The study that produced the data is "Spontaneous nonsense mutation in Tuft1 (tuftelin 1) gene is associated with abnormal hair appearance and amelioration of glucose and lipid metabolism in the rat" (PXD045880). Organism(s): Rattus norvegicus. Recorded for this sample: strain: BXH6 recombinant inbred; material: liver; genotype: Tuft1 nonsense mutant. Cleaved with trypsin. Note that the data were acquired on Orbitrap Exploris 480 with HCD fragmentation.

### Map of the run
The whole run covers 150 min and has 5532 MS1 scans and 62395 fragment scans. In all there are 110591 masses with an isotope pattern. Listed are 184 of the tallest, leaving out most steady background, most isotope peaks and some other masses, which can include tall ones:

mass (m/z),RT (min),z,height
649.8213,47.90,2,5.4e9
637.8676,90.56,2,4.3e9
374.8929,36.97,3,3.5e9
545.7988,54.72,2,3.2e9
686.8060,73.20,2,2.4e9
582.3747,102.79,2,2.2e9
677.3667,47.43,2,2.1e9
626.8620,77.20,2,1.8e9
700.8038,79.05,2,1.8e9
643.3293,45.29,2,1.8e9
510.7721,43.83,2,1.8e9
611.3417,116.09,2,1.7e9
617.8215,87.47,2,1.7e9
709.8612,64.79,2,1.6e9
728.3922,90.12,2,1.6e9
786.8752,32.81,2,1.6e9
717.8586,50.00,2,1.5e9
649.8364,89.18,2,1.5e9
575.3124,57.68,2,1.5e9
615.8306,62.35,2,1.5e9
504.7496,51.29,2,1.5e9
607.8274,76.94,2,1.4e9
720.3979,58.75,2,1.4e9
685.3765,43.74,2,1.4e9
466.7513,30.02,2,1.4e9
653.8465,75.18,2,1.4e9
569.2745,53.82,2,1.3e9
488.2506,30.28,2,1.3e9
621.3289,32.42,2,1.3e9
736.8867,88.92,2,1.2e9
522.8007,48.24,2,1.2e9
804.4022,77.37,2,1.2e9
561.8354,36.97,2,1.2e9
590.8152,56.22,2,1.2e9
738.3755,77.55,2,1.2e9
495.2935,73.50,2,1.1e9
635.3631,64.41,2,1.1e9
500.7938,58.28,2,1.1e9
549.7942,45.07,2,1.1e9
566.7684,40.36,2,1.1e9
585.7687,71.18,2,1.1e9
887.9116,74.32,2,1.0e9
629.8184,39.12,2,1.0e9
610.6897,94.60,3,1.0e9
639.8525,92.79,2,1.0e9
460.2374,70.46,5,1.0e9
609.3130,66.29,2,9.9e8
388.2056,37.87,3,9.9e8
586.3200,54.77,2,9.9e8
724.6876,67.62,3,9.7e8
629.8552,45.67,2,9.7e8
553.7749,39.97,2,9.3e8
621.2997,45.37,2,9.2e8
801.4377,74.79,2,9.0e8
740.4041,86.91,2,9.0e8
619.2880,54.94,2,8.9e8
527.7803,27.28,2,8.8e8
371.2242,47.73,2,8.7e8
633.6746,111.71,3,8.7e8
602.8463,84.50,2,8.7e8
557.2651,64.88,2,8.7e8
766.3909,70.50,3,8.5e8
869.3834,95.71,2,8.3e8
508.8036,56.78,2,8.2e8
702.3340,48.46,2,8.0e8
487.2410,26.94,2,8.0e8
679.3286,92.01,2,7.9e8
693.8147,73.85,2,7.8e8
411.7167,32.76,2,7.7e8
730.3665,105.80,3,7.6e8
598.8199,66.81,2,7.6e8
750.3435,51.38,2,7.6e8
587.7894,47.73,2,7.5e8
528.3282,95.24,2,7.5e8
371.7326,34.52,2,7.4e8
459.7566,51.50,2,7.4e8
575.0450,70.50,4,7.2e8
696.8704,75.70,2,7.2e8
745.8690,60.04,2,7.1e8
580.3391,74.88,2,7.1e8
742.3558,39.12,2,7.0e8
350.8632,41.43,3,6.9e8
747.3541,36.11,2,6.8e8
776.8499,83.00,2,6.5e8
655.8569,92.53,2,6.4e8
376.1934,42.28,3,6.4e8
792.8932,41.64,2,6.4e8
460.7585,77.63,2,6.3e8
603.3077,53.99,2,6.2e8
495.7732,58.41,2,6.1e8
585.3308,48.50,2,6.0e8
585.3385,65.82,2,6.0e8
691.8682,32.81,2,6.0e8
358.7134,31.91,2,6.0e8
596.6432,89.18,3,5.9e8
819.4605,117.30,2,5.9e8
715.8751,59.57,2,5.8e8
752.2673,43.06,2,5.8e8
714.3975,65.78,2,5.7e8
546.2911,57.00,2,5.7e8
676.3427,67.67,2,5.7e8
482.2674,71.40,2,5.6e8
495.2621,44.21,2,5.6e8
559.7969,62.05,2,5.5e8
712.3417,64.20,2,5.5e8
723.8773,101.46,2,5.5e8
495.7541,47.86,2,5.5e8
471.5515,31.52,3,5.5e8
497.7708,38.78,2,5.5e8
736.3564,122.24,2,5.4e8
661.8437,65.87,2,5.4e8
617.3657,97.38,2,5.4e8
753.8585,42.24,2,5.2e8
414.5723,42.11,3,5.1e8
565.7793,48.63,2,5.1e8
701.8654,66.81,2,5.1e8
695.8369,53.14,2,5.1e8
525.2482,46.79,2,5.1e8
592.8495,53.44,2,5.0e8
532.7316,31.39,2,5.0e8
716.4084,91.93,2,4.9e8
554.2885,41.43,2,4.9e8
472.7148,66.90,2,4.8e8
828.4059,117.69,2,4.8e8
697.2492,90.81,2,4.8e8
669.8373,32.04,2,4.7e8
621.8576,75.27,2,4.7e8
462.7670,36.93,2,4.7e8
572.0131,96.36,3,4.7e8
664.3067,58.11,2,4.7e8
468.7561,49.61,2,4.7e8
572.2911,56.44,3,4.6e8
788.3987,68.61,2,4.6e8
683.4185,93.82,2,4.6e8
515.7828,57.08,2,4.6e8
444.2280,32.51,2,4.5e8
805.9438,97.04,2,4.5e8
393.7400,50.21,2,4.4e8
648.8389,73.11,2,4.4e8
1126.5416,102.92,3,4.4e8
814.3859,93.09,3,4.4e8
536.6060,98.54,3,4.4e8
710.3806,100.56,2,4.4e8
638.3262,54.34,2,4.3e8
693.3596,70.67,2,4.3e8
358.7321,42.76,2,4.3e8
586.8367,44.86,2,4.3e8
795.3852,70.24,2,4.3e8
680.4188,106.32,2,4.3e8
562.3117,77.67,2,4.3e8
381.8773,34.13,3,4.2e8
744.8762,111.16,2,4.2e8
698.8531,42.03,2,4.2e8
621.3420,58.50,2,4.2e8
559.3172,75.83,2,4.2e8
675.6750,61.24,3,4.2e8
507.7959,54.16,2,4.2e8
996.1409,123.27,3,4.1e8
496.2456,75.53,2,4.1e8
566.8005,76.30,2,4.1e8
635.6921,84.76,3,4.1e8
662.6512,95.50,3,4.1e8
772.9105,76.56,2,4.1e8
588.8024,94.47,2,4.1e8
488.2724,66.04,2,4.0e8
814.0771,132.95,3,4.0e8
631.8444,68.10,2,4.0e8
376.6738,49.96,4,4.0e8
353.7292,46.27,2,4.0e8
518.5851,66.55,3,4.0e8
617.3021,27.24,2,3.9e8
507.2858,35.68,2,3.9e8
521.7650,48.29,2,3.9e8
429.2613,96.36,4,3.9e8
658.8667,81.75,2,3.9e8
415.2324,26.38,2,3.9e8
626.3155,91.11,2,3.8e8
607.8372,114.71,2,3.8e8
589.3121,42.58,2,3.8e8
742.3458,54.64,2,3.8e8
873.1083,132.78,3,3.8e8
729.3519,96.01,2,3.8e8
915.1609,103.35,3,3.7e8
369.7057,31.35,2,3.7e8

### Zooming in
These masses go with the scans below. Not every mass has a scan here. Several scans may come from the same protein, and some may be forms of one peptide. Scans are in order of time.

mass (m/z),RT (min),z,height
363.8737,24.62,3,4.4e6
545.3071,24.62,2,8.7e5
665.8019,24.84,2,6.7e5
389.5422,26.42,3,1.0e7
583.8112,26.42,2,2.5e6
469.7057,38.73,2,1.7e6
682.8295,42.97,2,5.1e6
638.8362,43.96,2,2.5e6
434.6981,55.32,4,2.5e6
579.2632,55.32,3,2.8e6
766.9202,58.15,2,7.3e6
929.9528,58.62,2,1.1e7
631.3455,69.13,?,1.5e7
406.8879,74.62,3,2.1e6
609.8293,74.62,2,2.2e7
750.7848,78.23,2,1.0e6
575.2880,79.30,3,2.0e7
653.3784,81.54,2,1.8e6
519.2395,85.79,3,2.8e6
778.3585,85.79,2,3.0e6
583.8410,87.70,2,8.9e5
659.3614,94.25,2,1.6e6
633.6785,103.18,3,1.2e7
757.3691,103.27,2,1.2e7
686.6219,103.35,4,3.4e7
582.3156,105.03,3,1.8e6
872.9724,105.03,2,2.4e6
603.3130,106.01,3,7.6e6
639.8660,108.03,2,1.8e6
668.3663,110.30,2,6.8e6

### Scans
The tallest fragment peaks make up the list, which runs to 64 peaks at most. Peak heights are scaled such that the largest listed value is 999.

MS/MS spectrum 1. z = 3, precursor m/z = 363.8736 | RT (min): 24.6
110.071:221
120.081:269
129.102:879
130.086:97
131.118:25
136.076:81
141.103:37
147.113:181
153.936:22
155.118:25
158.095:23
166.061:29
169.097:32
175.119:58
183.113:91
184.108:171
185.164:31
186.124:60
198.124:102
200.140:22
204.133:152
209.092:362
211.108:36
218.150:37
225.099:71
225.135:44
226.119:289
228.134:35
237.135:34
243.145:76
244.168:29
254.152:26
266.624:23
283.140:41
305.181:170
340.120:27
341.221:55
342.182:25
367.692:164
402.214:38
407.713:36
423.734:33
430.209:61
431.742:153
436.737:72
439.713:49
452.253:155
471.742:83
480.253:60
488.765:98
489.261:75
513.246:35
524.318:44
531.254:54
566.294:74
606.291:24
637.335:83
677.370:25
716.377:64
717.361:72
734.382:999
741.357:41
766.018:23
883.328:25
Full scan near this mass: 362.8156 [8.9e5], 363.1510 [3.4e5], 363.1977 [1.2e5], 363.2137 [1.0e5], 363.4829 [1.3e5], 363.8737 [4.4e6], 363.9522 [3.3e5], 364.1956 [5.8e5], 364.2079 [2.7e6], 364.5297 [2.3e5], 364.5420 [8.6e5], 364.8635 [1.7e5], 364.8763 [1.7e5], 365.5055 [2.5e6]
Suggested sequence: LNKPANFTGK
ID confidence: 0.99
Fragment assignments:
m/z 734.382: y7
m/z 129.102: y1-H2O
m/z 120.081: immonium F
m/z 147.113: y1
m/z 305.181: y3
m/z 367.692: y7++
m/z 452.253: y4
m/z 431.742: y8++
m/z 204.133: y2
m/z 488.765: y9++
m/z 130.086: y1-NH3
m/z 637.335: y6
m/z 243.145: internal NK
m/z 566.294: y5
m/z 717.361: y7-NH3
m/z 716.377: y7-H2O
m/z 430.209: internal PANF
m/z 186.124: y2-H2O
m/z 480.253: y9-NH3++
m/z 531.254: internal PANFT
m/z 524.318: b5
m/z 283.140: internal PAN
m/z 141.103: internal PA-CO
m/z 211.108: b2-NH3
m/z 228.134: b2
m/z 169.097: internal PA
m/z 254.152: b5-NH3++
m/z 200.140: a2

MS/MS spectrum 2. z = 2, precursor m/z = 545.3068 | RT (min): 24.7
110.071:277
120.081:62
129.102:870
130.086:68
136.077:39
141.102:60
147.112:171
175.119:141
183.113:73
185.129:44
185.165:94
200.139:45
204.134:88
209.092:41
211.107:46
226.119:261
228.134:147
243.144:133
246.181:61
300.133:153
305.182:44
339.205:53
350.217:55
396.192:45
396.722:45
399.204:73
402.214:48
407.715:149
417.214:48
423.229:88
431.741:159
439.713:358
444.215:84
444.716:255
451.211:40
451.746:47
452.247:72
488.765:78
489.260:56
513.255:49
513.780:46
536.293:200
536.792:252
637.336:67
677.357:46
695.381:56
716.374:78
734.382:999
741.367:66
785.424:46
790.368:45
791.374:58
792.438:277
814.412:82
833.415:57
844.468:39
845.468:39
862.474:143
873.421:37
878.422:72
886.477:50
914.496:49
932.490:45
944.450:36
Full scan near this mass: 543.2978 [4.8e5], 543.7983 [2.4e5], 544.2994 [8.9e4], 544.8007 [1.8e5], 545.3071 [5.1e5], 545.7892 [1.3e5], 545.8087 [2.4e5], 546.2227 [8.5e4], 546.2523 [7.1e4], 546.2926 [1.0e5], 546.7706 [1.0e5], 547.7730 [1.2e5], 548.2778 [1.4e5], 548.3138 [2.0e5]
The same neutral mass as scan 1, at another charge and at about the same time. Recurring here: that scan's y1, y2, y3, y4, y6, y7, y8++ and y9++.
Suggested sequence: LNKPANFTGK
ID confidence: 0.99
Fragment assignments:
m/z 734.382: y7
m/z 129.102: y1-H2O
m/z 536.792: prec-NH3++
m/z 536.293: prec-H2O++
m/z 147.112: y1
m/z 431.741: y8++
m/z 228.134: b2
m/z 862.474: y8
m/z 423.229: y8-NH3++
m/z 204.134: y2
m/z 716.374: y7-H2O
m/z 488.765: y9++
m/z 452.247: y4
m/z 130.086: y1-NH3
m/z 637.336: y6
m/z 120.081: immonium F
m/z 339.205: b3-NH3
m/z 886.477: b8
m/z 785.424: b7
m/z 211.107: b2-NH3
m/z 200.139: a2
m/z 305.182: y3
m/z 845.468: y8-H2O isotope
m/z 844.468: y8-H2O

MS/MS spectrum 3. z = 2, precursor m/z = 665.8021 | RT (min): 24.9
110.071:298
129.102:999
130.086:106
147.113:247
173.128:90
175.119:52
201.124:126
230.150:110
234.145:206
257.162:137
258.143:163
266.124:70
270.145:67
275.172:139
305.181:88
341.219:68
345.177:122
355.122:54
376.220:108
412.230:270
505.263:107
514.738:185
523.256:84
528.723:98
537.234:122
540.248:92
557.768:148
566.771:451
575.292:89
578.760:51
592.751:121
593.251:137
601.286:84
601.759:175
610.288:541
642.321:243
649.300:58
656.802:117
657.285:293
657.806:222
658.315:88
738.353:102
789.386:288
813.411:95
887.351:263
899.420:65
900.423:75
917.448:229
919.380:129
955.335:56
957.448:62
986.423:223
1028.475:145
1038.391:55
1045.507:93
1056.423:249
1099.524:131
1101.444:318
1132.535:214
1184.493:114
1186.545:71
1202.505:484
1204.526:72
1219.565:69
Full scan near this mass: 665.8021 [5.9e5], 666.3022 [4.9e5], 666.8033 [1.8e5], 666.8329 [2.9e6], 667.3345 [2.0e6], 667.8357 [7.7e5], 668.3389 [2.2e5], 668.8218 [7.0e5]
Suggested sequence: KTDVC[Methylthio]YYHQK
ID confidence: 0.99
Fragment assignments:
m/z 129.102: y1-H2O
m/z 1202.505: y9
m/z 1101.444: y8
m/z 110.071: immonium H
m/z 657.285: prec-NH3++
m/z 412.230: y3
m/z 887.351: y6
m/z 1056.423: b8
m/z 147.113: y1
m/z 986.423: y7
m/z 601.759: y9++
m/z 258.143: y2-NH3
m/z 275.172: y2
m/z 257.162: y2-H2O
m/z 593.251: b5
m/z 919.380: b7
m/z 345.177: b3
m/z 592.751: b9++
m/z 656.802: prec-H2O++
m/z 1184.493: b9
m/z 230.150: b2
m/z 130.086: y1-NH3
m/z 738.353: y5
m/z 528.723: b8++
m/z 575.292: y4
m/z 266.124: internal HQ

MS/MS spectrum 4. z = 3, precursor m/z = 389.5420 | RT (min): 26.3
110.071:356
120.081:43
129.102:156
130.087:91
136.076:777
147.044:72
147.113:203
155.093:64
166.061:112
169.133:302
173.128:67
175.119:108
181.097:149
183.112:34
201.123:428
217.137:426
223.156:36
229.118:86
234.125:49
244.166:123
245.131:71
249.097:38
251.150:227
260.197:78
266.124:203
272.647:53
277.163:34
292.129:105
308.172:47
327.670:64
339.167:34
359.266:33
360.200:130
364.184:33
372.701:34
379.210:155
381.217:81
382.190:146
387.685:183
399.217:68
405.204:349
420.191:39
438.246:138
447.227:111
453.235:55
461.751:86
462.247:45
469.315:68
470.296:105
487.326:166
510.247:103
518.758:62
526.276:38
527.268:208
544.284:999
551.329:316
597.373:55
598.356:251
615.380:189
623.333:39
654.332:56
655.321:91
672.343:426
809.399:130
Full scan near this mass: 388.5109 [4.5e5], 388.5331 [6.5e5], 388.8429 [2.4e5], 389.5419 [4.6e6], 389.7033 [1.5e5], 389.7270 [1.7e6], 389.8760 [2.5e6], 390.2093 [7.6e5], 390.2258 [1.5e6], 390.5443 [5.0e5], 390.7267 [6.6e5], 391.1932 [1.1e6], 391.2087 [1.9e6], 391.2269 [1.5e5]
Suggested sequence: IMIHQPSGGAR
ID confidence: 0.99
Fragment assignments:
m/z 544.284: y6
m/z 217.137: a2
m/z 672.343: y7
m/z 110.071: immonium H
m/z 405.204: y8++
m/z 251.150: internal IH
m/z 527.268: y10++
m/z 266.124: internal HQ
m/z 379.210: internal IHQ
m/z 382.190: internal MIH
m/z 809.399: y8
m/z 360.200: y4
m/z 447.227: y5
m/z 175.119: y1
m/z 510.247: internal MIHQ
m/z 655.321: y7-NH3
m/z 461.751: y9++
m/z 245.131: b2
m/z 327.670: y7-H2O++
m/z 518.758: y10-NH3++
m/z 654.332: y7-H2O
m/z 453.235: y9-NH3++
m/z 272.647: y6++
m/z 623.333: b5
m/z 526.276: y6-H2O
m/z 223.156: internal IH-CO

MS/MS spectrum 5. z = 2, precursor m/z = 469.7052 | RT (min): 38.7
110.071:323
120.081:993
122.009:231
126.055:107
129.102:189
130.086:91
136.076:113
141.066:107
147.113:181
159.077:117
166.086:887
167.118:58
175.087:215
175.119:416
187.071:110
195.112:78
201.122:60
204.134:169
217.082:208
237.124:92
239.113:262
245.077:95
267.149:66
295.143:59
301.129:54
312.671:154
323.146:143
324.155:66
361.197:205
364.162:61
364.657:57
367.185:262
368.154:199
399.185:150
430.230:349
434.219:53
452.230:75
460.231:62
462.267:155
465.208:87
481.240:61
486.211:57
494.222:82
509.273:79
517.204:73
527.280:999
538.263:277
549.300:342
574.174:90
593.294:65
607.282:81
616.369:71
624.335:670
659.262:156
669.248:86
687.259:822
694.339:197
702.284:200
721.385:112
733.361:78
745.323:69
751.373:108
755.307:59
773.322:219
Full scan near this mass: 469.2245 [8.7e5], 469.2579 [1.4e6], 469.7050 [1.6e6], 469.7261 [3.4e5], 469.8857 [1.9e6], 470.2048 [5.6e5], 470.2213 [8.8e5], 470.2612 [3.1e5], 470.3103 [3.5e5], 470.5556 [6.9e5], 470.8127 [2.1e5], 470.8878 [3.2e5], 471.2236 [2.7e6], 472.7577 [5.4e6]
Suggested sequence: unknown
Some peaks fit a peptide that may have been co-isolated: THEIGC[Methylthio]PPPPEGK (3+, m/z 469.89): y1 147.113, y2 204.134, b2 239.113, b3 368.154, y4 430.230, b4 481.240, y5 527.280, b5 538.263, y6 624.335, b6 687.259, y7 721.385

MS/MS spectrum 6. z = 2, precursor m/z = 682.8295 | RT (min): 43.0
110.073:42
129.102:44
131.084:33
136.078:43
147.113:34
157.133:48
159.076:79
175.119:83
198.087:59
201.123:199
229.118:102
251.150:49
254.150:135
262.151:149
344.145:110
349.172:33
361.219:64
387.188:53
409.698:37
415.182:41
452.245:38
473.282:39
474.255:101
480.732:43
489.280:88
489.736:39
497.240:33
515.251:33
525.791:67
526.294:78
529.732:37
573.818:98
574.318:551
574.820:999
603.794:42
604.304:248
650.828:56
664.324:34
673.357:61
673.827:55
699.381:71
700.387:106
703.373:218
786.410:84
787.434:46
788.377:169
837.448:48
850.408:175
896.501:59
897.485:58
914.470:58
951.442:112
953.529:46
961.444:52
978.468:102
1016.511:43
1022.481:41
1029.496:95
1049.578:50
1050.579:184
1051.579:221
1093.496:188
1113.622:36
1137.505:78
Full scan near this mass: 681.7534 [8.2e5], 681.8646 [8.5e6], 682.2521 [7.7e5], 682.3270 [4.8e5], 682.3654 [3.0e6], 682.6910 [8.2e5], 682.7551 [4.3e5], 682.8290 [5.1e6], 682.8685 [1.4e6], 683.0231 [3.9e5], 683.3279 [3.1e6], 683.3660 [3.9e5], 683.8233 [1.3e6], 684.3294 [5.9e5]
Suggested sequence: GTLDQM[Oxidation]VDQVSR
ID confidence: 0.99
Fragment assignments:
m/z 604.304: y5
m/z 703.373: y6
m/z 1093.496: y9
m/z 850.408: y7
m/z 262.151: y2
m/z 254.150: b3-H2O
m/z 978.468: y8
m/z 1029.496: y9-CH4SO
m/z 489.280: y4
m/z 786.410: y7-CH4SO
m/z 175.119: y1
m/z 159.076: b2
m/z 361.219: y3
m/z 914.470: y8-CH4SO
m/z 650.828: prec-CH4SO++
m/z 673.827: prec-H2O++
m/z 387.188: b4
m/z 961.444: y8-NH3
m/z 480.732: y8-H2O++
m/z 603.794: y10++
m/z 489.736: y8++
m/z 131.084: a2
m/z 497.240: b5-H2O
m/z 515.251: b5

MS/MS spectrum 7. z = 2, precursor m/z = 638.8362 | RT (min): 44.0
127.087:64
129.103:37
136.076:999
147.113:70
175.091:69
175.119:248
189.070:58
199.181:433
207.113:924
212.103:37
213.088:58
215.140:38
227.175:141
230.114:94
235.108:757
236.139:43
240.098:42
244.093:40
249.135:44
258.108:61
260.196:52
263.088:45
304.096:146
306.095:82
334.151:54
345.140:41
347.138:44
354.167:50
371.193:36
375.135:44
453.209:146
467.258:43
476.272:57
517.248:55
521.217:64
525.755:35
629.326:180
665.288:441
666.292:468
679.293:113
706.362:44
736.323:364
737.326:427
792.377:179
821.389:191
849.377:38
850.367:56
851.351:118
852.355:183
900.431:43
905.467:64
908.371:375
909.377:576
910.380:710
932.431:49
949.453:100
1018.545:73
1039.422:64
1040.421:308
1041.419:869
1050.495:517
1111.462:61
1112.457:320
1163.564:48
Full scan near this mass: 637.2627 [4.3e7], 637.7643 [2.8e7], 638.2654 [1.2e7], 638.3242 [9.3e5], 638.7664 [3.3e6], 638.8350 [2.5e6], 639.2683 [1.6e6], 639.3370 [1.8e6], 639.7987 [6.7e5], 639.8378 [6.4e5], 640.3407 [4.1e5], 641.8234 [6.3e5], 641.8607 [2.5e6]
Suggested sequence: LITQDTESELK
ID confidence: 0.90
Fragment assignments:
m/z 1050.495: y9
m/z 199.181: a2
m/z 821.389: y7
m/z 227.175: b2
m/z 949.453: y8
m/z 147.113: y1
m/z 476.272: y4
m/z 260.196: y2
m/z 932.431: y8-NH3
m/z 1163.564: y10
m/z 706.362: y6
m/z 129.103: y1-H2O
m/z 525.755: y9++
Probable co-eluting peptide: YAMGDAPDYDR (2+, m/z 637.26): y1 175.119, b2 235.108, y3 453.209, y5 665.288, y6 736.323, y7 851.351, y8 908.371

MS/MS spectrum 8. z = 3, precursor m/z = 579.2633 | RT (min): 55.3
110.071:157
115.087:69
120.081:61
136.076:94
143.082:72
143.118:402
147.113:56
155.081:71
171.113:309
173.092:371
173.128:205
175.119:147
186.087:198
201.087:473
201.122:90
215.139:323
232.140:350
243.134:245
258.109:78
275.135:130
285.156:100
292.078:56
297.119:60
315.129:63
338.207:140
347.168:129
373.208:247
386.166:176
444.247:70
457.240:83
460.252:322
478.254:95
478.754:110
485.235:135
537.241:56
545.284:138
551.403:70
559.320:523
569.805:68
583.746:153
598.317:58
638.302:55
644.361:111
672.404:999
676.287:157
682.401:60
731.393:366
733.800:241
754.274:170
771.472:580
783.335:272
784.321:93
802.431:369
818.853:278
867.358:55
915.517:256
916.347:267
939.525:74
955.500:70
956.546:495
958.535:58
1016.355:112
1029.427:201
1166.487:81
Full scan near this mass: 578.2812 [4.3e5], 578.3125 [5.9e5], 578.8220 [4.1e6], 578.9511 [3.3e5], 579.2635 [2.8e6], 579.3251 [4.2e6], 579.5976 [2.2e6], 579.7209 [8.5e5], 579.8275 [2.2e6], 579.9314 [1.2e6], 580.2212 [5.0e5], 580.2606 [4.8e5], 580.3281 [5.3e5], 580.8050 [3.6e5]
Suggested sequence: VAVDGQHIC[Methylthio]EYYHR
ID confidence: 0.99
Fragment assignments:
m/z 143.118: a2
m/z 171.113: b2
m/z 818.853: y13++
m/z 783.335: y12++
m/z 916.347: y6
m/z 733.800: y11++
m/z 1029.427: y7
m/z 110.071: immonium H
m/z 676.287: y10++
m/z 583.746: y8++
m/z 175.119: y1
m/z 136.076: immonium Y
m/z 1166.487: y8
m/z 638.302: y4
Probable co-eluting peptide: AAC[Methylthio]IC[Methylthio]AEEEK (2+, m/z 579.72): b2 143.082, y1 147.113, b3 292.078, y6 754.274, y7 867.358, y8 1016.355

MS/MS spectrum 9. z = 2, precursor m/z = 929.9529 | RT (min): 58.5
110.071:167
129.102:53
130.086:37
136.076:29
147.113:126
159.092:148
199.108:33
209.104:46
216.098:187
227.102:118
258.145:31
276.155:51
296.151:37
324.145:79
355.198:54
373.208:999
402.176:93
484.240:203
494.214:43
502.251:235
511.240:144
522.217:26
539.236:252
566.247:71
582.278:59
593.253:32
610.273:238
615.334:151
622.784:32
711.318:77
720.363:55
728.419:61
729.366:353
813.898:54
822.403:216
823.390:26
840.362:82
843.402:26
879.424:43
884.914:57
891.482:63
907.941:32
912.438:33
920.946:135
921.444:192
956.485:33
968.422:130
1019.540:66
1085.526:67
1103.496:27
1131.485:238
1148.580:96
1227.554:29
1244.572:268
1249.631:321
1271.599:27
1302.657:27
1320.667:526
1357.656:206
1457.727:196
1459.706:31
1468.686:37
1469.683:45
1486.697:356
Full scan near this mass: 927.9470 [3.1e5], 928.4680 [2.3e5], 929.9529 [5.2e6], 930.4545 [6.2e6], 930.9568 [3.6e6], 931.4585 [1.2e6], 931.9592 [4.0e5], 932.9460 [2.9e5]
Suggested sequence: TNWHATEQYIIEPEK
ID confidence: 0.99
Fragment assignments:
m/z 373.208: y3
m/z 1320.667: y11
m/z 1486.697: b12
m/z 729.366: y12++
m/z 1249.631: y10
m/z 1244.572: b10
m/z 539.236: b4
m/z 1131.485: b9
m/z 610.273: b5
m/z 502.251: y4
m/z 822.403: y13++
m/z 1357.656: b11
m/z 484.240: y4-H2O
m/z 1457.727: y12
m/z 921.444: prec-NH3++
m/z 216.098: b2
m/z 110.071: immonium H
m/z 615.334: y5
m/z 159.092: immonium W
m/z 511.240: a4
m/z 920.946: prec-H2O++
m/z 968.422: b8
m/z 147.113: y1
m/z 227.102: internal EP
m/z 1148.580: y9
m/z 402.176: b3
m/z 840.362: b7
m/z 324.145: internal WH
m/z 711.318: b6
m/z 566.247: b9++
m/z 1019.540: y8
m/z 891.482: y7
m/z 728.419: y6
m/z 582.278: a5
m/z 720.363: y12-H2O++
m/z 813.898: y13-NH3++
m/z 355.198: y3-H2O
m/z 129.102: y1-H2O
m/z 276.155: y2
m/z 209.104: internal HA
m/z 1469.683: b12-H2O isotope
m/z 879.424: y14++
m/z 1468.686: b12-H2O
m/z 130.086: y1-NH3
m/z 296.151: internal WH-CO
m/z 199.108: internal EP-CO
m/z 622.784: b10++
m/z 258.145: y2-H2O
m/z 136.076: immonium Y
m/z 1302.657: y11-H2O
m/z 1103.496: a9
m/z 522.217: internal TEQY

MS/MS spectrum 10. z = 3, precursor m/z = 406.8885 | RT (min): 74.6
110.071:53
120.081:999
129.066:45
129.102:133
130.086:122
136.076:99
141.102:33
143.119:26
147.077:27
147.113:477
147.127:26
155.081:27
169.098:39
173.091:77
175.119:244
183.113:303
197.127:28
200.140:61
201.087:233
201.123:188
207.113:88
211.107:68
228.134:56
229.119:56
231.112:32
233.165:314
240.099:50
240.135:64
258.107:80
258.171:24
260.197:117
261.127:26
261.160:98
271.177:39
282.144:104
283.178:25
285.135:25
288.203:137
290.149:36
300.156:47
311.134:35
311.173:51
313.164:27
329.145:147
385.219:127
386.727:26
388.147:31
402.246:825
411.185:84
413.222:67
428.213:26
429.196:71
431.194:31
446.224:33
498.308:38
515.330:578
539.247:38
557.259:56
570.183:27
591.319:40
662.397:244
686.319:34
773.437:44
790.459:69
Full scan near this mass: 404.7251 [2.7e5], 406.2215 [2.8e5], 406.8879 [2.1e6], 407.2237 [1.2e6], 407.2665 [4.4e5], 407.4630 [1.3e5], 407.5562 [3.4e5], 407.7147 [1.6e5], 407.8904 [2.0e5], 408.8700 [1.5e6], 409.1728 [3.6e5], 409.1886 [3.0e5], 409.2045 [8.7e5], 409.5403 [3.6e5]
Suggested sequence: EVAEQFLNIR
ID confidence: 0.99
Fragment assignments:
m/z 120.081: immonium F
m/z 402.246: y3
m/z 515.330: y4
m/z 233.165: internal FL-CO
m/z 662.397: y5
m/z 175.119: y1
m/z 201.087: internal AE
m/z 201.123: a2
m/z 329.145: internal AEQ
m/z 288.203: y2
m/z 385.219: y3-NH3
m/z 282.144: b3-H2O
m/z 261.160: internal FL
m/z 411.185: b4-H2O
m/z 258.107: internal EQ
m/z 173.091: internal AE-CO
m/z 429.196: b4
m/z 790.459: y6
m/z 211.107: b2-H2O
m/z 200.140: internal LN-CO
m/z 557.259: b5
m/z 228.134: internal LN
m/z 229.119: b2
m/z 240.099: internal EQ-H2O
m/z 300.156: b3
m/z 773.437: y6-NH3
m/z 271.177: y2-NH3
m/z 498.308: y4-NH3
m/z 539.247: b5-H2O
m/z 311.134: internal AEQ-H2O
m/z 686.319: b6-H2O
m/z 428.213: internal VAEQ
m/z 258.171: y4++

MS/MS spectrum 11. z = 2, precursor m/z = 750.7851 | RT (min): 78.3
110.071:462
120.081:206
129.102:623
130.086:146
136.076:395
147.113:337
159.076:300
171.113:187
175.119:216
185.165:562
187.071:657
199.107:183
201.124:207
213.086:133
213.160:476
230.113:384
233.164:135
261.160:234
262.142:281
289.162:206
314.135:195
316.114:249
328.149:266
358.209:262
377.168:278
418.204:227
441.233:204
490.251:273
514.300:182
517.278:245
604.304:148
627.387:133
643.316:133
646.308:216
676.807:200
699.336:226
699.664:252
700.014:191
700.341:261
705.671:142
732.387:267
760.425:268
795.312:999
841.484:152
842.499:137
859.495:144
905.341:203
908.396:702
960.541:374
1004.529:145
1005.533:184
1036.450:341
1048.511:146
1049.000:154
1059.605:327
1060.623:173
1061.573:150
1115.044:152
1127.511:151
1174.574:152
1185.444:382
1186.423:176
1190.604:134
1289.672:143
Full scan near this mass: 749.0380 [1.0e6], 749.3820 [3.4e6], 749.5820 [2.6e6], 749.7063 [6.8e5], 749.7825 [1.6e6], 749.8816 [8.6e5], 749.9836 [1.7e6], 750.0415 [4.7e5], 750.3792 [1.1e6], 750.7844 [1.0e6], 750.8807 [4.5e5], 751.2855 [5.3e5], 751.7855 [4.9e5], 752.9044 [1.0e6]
Suggested sequence: GEEC[Methylthio]QLC[Methylthio]EVENR
ID confidence: 0.99
Fragment assignments:
m/z 795.312: y6
m/z 908.396: y7
m/z 187.071: b2
m/z 1185.444: y9
m/z 1036.450: y8
m/z 159.076: a2
m/z 316.114: b3
m/z 517.278: y4
m/z 418.204: y3
m/z 175.119: y1
m/z 289.162: y2

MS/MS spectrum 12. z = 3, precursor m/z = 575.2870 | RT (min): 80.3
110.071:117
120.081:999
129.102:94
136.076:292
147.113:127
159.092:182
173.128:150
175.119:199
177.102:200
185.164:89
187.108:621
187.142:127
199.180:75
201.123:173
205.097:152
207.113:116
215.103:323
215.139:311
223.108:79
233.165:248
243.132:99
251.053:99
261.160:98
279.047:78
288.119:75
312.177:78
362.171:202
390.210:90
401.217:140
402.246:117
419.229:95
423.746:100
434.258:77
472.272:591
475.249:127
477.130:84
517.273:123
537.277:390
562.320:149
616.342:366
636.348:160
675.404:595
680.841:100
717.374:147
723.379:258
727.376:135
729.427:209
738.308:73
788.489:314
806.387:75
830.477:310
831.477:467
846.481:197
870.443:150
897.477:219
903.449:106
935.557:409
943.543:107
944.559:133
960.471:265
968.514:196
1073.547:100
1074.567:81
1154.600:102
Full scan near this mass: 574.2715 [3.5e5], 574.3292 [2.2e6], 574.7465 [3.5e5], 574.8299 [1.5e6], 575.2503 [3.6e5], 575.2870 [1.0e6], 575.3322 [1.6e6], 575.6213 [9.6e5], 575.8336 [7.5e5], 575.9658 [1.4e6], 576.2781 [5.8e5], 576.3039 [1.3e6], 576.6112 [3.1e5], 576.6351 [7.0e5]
Suggested sequence: ISYTGELGWELYHR
ID confidence: 0.99
Fragment assignments:
m/z 537.277: y8++
m/z 136.076: immonium Y
m/z 960.471: y7
m/z 175.119: y1
m/z 159.092: immonium W
m/z 201.123: b2
m/z 173.128: a2
m/z 717.374: y5
m/z 475.249: y3
m/z 110.071: immonium H
m/z 903.449: y6
m/z 680.841: y11++
m/z 1073.547: y8
m/z 312.177: y2
Probable co-eluting peptide: GFITIVDVQR (2+, m/z 574.33): b2 205.097, y3 402.246, b4 419.229, y4 517.273, y5 616.342, y6 729.427, y7 830.477

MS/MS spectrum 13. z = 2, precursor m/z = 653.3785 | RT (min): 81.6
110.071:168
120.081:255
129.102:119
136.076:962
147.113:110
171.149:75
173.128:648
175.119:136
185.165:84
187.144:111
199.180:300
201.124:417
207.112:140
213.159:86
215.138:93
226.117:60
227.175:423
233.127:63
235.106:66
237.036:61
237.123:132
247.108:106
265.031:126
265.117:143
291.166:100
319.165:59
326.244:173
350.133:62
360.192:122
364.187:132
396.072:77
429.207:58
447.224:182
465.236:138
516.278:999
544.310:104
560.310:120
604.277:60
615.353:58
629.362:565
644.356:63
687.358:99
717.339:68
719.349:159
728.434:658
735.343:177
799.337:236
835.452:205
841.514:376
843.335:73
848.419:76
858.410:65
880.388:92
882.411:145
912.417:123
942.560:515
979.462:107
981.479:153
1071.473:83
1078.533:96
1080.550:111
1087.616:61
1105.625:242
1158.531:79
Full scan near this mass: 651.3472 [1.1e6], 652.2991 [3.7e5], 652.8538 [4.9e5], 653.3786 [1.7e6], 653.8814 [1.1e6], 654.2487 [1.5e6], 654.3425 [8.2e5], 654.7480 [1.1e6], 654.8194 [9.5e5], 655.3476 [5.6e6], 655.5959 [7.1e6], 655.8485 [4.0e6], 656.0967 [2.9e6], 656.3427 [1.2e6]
Suggested sequence: SLYTLVLPQGSK
ID confidence: 0.99
Fragment assignments:
m/z 516.278: y5
m/z 136.076: immonium Y
m/z 728.434: y7
m/z 173.128: a2
m/z 629.362: y6
m/z 942.560: y9
m/z 201.124: b2
m/z 841.514: y8
m/z 1105.625: y10
m/z 447.224: b4-H2O
m/z 326.244: internal LVL
m/z 265.117: internal YT
m/z 465.236: b4
m/z 237.123: internal YT-CO
m/z 364.187: b3
m/z 560.310: b5-H2O
m/z 129.102: y1-H2O
m/z 187.144: internal TL-CO
m/z 147.113: y1
m/z 247.108: internal YT-H2O
m/z 544.310: y10-H2O++
m/z 291.166: y3
m/z 215.138: internal TL
m/z 213.159: internal LV
m/z 185.165: internal LV-CO
m/z 1087.616: y10-H2O
m/z 226.117: internal PQ

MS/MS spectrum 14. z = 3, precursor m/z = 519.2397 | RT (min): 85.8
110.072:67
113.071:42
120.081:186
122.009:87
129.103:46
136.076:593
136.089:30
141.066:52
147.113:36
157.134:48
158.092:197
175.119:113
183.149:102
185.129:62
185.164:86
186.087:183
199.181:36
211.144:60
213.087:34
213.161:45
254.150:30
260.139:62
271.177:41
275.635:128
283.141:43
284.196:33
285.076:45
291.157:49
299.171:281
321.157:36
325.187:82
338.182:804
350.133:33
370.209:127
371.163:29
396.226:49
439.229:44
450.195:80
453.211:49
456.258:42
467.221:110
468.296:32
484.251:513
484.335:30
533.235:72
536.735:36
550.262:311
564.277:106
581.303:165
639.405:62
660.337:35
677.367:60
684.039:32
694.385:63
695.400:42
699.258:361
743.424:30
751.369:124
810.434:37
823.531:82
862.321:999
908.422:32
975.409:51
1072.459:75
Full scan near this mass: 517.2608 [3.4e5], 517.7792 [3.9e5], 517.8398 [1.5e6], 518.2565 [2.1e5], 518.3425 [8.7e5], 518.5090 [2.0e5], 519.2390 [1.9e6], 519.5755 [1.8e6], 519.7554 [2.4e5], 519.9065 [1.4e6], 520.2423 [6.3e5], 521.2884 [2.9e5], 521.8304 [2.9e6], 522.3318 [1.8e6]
Suggested sequence: NALANPLYC[Methylthio]PDYR
ID confidence: 0.99
Fragment assignments:
m/z 862.321: y6
m/z 338.182: y2
m/z 136.076: immonium Y
m/z 484.251: b5
m/z 699.258: y5
m/z 550.262: y4
m/z 299.171: b3
m/z 158.092: a2
m/z 186.087: b2
m/z 581.303: b6
m/z 275.635: y4++
m/z 370.209: b4
m/z 175.119: y1
m/z 467.221: b5-NH3
m/z 564.277: b6-NH3
m/z 183.149: internal PL-CO
m/z 325.187: internal NPL
m/z 1072.459: y8
m/z 533.235: y4-NH3
m/z 694.385: b7
m/z 185.129: internal AL
m/z 677.367: b7-NH3
m/z 211.144: internal PL
m/z 975.409: y7
m/z 396.226: internal LANP
m/z 453.211: y3
m/z 157.134: internal AL-CO
m/z 283.141: internal ANP
m/z 456.258: a5
m/z 271.177: a3
m/z 536.735: y8++
m/z 321.157: y2-NH3
m/z 213.087: internal PD
m/z 350.133: y5++

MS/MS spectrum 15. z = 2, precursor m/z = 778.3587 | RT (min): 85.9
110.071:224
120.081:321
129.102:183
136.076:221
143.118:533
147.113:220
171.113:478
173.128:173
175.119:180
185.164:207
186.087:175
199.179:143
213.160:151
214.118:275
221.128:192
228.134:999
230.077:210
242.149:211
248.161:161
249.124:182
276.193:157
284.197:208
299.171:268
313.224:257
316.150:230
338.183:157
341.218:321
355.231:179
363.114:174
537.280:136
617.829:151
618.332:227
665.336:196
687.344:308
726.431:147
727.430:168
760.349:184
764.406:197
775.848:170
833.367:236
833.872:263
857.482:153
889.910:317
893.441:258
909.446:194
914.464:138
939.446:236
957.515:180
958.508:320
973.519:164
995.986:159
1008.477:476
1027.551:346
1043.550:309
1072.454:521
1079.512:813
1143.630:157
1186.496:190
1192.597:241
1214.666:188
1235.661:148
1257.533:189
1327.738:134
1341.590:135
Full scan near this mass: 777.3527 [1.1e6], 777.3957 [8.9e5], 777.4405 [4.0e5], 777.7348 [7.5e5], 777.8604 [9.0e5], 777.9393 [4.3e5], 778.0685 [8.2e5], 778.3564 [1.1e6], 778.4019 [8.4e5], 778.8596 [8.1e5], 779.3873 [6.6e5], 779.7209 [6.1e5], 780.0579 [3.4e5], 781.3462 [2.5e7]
Suggested sequence: GGVC[Methylthio]IADEVQTGFGR at M+1
ID confidence: 0.90
Fragment assignments:
m/z 1079.512: y10
m/z 1008.477: y9
m/z 120.081: immonium F
m/z 214.118: b3
m/z 893.441: y8
m/z 1192.597: y11
m/z 764.406: y7
m/z 665.336: y6
m/z 175.119: y1
m/z 363.114: b4
m/z 537.280: y5
m/z 1341.590: y12

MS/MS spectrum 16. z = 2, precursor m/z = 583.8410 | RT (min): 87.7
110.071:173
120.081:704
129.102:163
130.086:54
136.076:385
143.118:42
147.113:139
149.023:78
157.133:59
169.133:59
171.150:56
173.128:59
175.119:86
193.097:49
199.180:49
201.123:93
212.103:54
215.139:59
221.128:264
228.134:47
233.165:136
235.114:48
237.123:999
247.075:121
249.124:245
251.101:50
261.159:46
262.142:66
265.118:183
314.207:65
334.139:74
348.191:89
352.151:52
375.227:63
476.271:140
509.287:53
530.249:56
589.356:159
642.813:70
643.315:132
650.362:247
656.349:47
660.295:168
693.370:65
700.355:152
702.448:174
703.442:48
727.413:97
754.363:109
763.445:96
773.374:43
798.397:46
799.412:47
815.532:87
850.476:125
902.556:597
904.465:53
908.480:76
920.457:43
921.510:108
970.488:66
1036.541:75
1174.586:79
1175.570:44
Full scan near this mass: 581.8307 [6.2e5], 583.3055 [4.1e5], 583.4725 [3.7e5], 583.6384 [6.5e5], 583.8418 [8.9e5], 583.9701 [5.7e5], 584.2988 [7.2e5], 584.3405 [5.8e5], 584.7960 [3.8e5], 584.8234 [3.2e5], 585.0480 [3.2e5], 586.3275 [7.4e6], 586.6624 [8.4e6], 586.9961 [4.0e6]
Suggested sequence: TYSLLITLDK
ID confidence: 0.99
Fragment assignments:
m/z 237.123: a2
m/z 902.556: y8
m/z 136.076: immonium Y
m/z 265.118: b2
m/z 702.448: y6
m/z 129.102: y1-H2O
m/z 589.356: y5
m/z 476.271: y4
m/z 147.113: y1
m/z 815.532: y7
m/z 334.139: b3-H2O
m/z 262.142: y2
m/z 314.207: internal SLL
m/z 375.227: y3
m/z 130.086: y1-NH3
m/z 352.151: b3

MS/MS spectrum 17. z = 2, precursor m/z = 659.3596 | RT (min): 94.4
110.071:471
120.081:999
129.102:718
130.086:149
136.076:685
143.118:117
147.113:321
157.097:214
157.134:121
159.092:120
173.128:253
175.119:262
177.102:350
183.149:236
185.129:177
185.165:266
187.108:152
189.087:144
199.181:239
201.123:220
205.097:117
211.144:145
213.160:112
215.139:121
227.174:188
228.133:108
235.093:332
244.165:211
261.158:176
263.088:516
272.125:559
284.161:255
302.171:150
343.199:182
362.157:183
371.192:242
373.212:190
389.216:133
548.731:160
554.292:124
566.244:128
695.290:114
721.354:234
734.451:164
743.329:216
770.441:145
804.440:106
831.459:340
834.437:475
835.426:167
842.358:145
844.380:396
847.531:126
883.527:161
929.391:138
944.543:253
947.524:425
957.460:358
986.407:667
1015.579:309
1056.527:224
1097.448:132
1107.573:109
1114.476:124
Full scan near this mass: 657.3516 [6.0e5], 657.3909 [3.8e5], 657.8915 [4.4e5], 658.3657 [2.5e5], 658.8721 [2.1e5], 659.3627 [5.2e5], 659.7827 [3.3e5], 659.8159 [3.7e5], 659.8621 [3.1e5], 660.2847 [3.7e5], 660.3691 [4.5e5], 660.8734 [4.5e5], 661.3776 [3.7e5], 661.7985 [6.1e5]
Suggested sequence: GVDVIIEM[Oxidation]LANK
ID confidence: 0.99
Fragment assignments:
m/z 129.102: a2
m/z 272.125: b3
m/z 834.437: y7
m/z 947.524: y8
m/z 147.113: y1
m/z 371.192: b4
m/z 721.354: y6
m/z 157.097: b2
m/z 343.199: a4
m/z 261.158: y2
m/z 883.527: y8-CH4SO
m/z 130.086: y1-NH3
m/z 770.441: y7-CH4SO

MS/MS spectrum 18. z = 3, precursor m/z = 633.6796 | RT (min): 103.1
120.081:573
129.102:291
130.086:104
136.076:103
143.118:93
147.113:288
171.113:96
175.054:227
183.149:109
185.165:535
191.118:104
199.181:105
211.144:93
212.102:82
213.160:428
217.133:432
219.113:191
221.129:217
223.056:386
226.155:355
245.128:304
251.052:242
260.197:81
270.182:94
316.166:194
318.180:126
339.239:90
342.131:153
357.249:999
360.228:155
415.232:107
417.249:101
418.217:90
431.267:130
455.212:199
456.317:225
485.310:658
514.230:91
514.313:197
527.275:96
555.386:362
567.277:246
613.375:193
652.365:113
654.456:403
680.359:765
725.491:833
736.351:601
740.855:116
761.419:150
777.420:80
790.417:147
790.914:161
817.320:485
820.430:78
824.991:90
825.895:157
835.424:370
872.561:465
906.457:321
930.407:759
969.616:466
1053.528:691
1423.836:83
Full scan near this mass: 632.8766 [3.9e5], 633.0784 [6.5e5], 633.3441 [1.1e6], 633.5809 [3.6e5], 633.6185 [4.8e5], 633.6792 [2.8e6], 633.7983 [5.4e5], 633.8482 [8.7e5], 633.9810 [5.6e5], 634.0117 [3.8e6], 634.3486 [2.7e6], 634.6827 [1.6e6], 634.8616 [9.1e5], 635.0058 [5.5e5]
Suggested sequence: TC[Methylthio]PKPDELPFAVVVPLK
ID confidence: 0.99
Fragment assignments:
m/z 357.249: y3
m/z 725.491: y7
m/z 680.359: internal PKPDEL
m/z 930.407: b8
m/z 485.310: y9++
m/z 120.081: immonium F
m/z 817.320: b7
m/z 969.616: y9
m/z 872.561: y8
m/z 217.133: internal PF-CO
m/z 654.456: y6
m/z 223.056: a2
m/z 555.386: y5
m/z 226.155: internal PK
m/z 245.128: internal PF
m/z 129.102: y1-H2O
m/z 147.113: y1
m/z 567.277: internal PKPDE
m/z 251.052: b2
m/z 456.317: y4
m/z 455.212: internal PDEL
m/z 316.166: internal PFA
m/z 613.375: internal PFAVVV
m/z 219.113: internal FA
m/z 342.131: internal PDE
m/z 318.180: internal FAV
m/z 183.149: internal LP-CO
m/z 415.232: internal PFAV
m/z 191.118: internal FA-CO
m/z 130.086: y1-NH3
m/z 417.249: internal FAVV
m/z 171.113: internal AV
m/z 270.182: internal AVV
m/z 211.144: internal LP
m/z 143.118: internal AV-CO
m/z 514.230: b9++
m/z 824.991: y15++
m/z 339.239: y3-H2O
m/z 260.197: y2
Probable co-eluting peptide: IVFAVGNFWGR (2+, m/z 633.35): b2 213.160, b3 360.228, y3 418.217, b4 431.267, y6 736.351, y7 835.424, y8 906.457, y9 1053.528

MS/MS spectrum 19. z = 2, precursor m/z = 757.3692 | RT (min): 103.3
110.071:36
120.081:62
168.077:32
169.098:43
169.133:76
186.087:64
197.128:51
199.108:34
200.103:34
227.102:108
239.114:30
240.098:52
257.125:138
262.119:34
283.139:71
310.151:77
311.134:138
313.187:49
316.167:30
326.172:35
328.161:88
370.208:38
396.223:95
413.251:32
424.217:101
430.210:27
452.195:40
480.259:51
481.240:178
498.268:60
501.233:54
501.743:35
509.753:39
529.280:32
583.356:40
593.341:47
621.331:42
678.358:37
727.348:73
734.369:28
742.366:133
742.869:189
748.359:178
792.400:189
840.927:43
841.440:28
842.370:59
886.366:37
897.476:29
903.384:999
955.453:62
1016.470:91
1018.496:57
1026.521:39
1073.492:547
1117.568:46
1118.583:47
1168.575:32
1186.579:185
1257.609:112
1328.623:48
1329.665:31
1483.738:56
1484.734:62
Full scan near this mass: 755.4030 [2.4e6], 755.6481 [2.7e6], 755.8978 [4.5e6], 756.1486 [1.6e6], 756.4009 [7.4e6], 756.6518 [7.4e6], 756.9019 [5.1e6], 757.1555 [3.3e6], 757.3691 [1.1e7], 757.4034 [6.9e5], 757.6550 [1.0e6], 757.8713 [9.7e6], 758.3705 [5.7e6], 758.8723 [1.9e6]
Suggested sequence: QGAALGIPYFTAC[Methylthio]R
ID confidence: 0.90
Fragment assignments:
m/z 903.384: y7
m/z 1073.492: y9
m/z 1186.579: y10
m/z 481.240: b6-NH3
m/z 748.359: prec-H2O++
m/z 257.125: b3
m/z 311.134: b4-NH3
m/z 1257.609: y11
m/z 424.217: b5-NH3
m/z 1016.470: y8
m/z 328.161: b4
m/z 310.151: b4-H2O
m/z 186.087: b2
m/z 120.081: immonium F
m/z 498.268: b6
m/z 240.098: b3-NH3
m/z 480.259: b6-H2O
m/z 313.187: internal GAAL
m/z 593.341: b7-H2O
m/z 452.195: y7++
m/z 886.366: y7-NH3
m/z 200.103: internal GAA
m/z 1168.575: y10-H2O
m/z 168.077: b2-H2O
m/z 239.114: b3-H2O

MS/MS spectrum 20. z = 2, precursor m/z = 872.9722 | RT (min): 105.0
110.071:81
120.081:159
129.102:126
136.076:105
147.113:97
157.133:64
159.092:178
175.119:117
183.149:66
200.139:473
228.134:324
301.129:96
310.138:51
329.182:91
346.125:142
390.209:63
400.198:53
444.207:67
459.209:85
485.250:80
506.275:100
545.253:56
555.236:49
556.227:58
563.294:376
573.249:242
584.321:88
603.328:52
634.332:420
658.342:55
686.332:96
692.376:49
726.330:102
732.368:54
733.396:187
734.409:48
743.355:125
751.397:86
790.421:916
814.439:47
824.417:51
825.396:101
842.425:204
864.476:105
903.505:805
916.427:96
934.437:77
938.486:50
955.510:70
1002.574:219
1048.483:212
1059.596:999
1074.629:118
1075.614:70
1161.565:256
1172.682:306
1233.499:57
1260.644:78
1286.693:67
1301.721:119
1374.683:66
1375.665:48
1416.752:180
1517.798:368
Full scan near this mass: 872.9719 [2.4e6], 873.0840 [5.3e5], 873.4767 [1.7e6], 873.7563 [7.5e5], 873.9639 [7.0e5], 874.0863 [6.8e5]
Suggested sequence: NITDELGVLGVAGPYAR
ID confidence: 0.99
Fragment assignments:
m/z 1059.596: y11
m/z 790.421: y8
m/z 903.505: y9
m/z 200.139: a2
m/z 634.332: y6
m/z 563.294: y5
m/z 1517.798: y15
m/z 228.134: b2
m/z 1172.682: y12
m/z 573.249: b5
m/z 1002.574: y10
m/z 842.425: b8
m/z 733.396: y7
m/z 1416.752: y14
m/z 346.125: internal TDE
m/z 743.355: b7
m/z 1301.721: y13
m/z 175.119: y1
m/z 136.076: immonium Y
m/z 726.330: b7-NH3
m/z 825.396: b8-NH3
m/z 506.275: y4
m/z 686.332: b6
m/z 329.182: b3
m/z 459.209: internal ITDE
m/z 955.510: b9
m/z 444.207: b4
m/z 556.227: b5-NH3
m/z 545.253: a5
m/z 658.342: a6
m/z 824.417: b8-H2O
m/z 938.486: b9-NH3
m/z 555.236: b5-H2O

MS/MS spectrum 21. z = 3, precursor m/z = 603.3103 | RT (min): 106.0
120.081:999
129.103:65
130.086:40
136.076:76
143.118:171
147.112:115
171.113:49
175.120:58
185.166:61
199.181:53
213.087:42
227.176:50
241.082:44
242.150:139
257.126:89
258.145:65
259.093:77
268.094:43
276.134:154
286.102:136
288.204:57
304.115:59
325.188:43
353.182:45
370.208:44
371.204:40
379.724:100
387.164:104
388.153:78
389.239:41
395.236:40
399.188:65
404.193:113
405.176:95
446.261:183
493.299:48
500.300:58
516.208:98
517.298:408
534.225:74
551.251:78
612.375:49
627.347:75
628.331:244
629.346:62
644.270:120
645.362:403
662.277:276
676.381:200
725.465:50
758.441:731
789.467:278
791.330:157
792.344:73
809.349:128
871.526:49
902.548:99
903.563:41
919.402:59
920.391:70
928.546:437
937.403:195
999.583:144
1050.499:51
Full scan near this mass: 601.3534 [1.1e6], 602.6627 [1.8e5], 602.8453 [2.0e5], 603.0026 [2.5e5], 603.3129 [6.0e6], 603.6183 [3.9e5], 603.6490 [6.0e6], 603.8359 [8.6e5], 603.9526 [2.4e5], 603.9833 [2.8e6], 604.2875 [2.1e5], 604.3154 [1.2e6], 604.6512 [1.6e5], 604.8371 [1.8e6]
Suggested sequence: EEFQQFAGILQAGIEK
ID confidence: 0.99
Fragment assignments:
m/z 120.081: immonium F
m/z 758.441: y7
m/z 928.546: y9
m/z 517.298: y5
m/z 645.362: y6
m/z 662.277: b5
m/z 628.331: y6-NH3
m/z 937.403: b8
m/z 446.261: y4
m/z 143.118: internal GI-CO
m/z 791.330: b6-H2O
m/z 276.134: internal FQ
m/z 999.583: y10
m/z 242.150: internal LQ
m/z 809.349: b6
m/z 644.270: b5-H2O
m/z 147.112: y1
m/z 404.193: internal FQQ
m/z 387.164: internal EFQ-H2O
m/z 379.724: y7++
m/z 516.208: b4-H2O
m/z 405.176: internal EFQ
m/z 257.126: internal QQ
m/z 388.153: b3-H2O
m/z 259.093: b2
m/z 627.347: y6-H2O
m/z 534.225: b4
m/z 258.145: y2-H2O
m/z 129.103: y1-H2O
m/z 629.346: y12-NH3++
m/z 919.402: b8-H2O
m/z 500.300: y10++
m/z 199.181: internal IL-CO
m/z 1050.499: b9
m/z 227.176: internal IL
m/z 171.113: internal GI
m/z 871.526: y8
m/z 241.082: b2-H2O
m/z 370.208: internal LQAG
m/z 389.239: y3
m/z 130.086: y1-NH3

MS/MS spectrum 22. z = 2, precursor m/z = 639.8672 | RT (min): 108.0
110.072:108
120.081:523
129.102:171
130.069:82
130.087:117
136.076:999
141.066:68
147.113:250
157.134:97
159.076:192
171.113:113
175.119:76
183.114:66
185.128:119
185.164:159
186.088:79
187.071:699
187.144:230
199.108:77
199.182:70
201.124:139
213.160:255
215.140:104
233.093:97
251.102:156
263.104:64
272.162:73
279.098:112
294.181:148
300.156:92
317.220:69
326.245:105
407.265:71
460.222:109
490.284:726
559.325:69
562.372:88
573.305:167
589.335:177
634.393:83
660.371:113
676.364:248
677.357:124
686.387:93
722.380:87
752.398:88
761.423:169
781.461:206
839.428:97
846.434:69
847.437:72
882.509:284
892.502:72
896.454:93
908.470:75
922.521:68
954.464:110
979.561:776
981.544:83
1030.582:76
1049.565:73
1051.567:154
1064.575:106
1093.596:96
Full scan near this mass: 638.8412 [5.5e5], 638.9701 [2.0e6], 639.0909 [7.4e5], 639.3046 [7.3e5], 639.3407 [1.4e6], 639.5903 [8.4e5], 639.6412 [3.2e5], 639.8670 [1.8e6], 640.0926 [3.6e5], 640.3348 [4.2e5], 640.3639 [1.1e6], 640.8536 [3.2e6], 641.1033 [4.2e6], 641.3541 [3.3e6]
Suggested sequence: GELPTFNILFK
ID confidence: 0.90
Fragment assignments:
m/z 979.561: y8
m/z 490.284: y8++
m/z 187.071: b2
m/z 120.081: immonium F
m/z 882.509: y7
m/z 147.113: y1
m/z 781.461: y6
m/z 159.076: a2
m/z 129.102: y1-H2O
m/z 573.305: internal PTFNI
m/z 294.181: y2
m/z 130.087: y1-NH3
m/z 460.222: internal PTFN
m/z 686.387: internal PTFNIL
m/z 300.156: b3
m/z 634.393: y5
m/z 272.162: a3
m/z 407.265: y3

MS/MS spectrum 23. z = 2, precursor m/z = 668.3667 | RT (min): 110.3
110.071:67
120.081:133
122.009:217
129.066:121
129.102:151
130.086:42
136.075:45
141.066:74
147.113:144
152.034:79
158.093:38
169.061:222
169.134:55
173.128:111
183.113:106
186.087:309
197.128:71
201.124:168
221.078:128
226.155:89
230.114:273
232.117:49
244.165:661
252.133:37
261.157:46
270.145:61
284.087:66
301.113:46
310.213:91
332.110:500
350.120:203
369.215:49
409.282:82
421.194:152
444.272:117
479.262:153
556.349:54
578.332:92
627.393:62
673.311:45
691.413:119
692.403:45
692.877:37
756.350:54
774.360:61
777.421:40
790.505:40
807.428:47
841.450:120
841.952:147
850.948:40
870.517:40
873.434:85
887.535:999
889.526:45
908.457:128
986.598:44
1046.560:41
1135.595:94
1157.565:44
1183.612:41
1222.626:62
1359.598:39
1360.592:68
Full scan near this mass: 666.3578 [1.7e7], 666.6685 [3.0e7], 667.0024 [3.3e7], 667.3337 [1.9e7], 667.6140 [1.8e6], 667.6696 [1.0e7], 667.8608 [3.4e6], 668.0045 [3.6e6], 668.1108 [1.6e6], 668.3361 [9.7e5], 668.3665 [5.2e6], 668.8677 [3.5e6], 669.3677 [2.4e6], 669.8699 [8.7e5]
Suggested sequence: LSC[Methylthio]VPVLVFANK
ID confidence: 0.99
Fragment assignments:
m/z 887.535: y8
m/z 332.110: b3-H2O
m/z 186.087: internal AN
m/z 350.120: b3
m/z 201.124: b2
m/z 479.262: y4
m/z 129.102: y1-H2O
m/z 147.113: y1
m/z 120.081: immonium F
m/z 691.413: y6
m/z 444.272: y8++
m/z 173.128: a2
m/z 183.113: b2-H2O
m/z 1135.595: y10
m/z 578.332: y5
m/z 310.213: internal PVL
m/z 409.282: internal VPVL
m/z 197.128: internal VP
m/z 1222.626: y11
m/z 169.134: internal VP-CO
m/z 556.349: internal PVLVF
m/z 261.157: y2
m/z 986.598: y9
m/z 130.086: y1-NH3
m/z 870.517: y8-NH3
m/z 158.093: internal AN-CO

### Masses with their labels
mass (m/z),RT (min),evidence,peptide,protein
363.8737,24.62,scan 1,LNKPANFTGK,a variant or close relative of Dmgdh
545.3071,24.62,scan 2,LNKPANFTGK,a variant or close relative of Dmgdh
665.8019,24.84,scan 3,KTDVC[Methylthio]YYHQK,St6gal1
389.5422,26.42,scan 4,IMIHQPSGGAR,Clpp
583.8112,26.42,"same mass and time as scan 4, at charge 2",IMIHQPSGGAR,Clpp
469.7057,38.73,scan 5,unknown,-
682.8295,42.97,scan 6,GTLDQM[Oxidation]VDQVSR,Afmid
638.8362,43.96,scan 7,LITQDTESELK,Stat5a (or a close relative)
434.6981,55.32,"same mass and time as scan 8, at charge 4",VAVDGQHIC[Methylthio]EYYHR,Lgals9
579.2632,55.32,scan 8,VAVDGQHIC[Methylthio]EYYHR,Lgals9
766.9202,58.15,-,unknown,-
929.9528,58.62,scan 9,TNWHATEQYIIEPEK,Dmgdh
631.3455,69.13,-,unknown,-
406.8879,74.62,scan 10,EVAEQFLNIR,Uqcrc2
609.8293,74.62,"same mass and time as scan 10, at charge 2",EVAEQFLNIR,Uqcrc2
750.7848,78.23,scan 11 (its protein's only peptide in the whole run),GEEC[Methylthio]QLC[Methylthio]EVENR,Atrn (rests on one peptide)
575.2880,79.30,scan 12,ISYTGELGWELYHR,Dmgdh
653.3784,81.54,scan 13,SLYTLVLPQGSK,Tbrg4
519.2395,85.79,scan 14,NALANPLYC[Methylthio]PDYR,Uqcrc2
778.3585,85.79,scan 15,GGVC[Methylthio]IADEVQTGFGR at M+1,Agxt2
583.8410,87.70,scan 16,TYSLLITLDK,Lipc
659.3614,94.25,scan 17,GVDVIIEM[Oxidation]LANK,Cryz
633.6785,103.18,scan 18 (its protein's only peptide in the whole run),TC[Methylthio]PKPDELPFAVVVPLK,Apoh (rests on one peptide)
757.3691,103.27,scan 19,QGAALGIPYFTAC[Methylthio]R,Cryz
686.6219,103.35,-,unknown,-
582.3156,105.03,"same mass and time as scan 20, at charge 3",NITDELGVLGVAGPYAR,Dmgdh
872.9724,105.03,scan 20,NITDELGVLGVAGPYAR,Dmgdh
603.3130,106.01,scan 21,EEFQQFAGILQAGIEK,Cryz
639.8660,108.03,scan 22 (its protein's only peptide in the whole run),GELPTFNILFK,Cyp2a2 (rests on one peptide)
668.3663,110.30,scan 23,LSC[Methylthio]VPVLVFANK,Arl3

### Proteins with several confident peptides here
- Scans 1, 2, 9, 12 and 20: 4 peptides of Dimethylglycine dehydrogenase, mitochondrial (Dmgdh, Q63342) or of its close relatives.
- Scans 10 and 14: 2 peptides of Cytochrome b-c1 complex subunit 2, mitochondrial (Uqcrc2, P32551). These scans cover residues 183-195 and 231-240 of its 452 residues.
- Scans 17, 19 and 21: 3 peptides of Quinone oxidoreductase (Cryz, Q6AYT0). These scans cover residues 125-138, 217-228 and 277-292 of its 329 residues.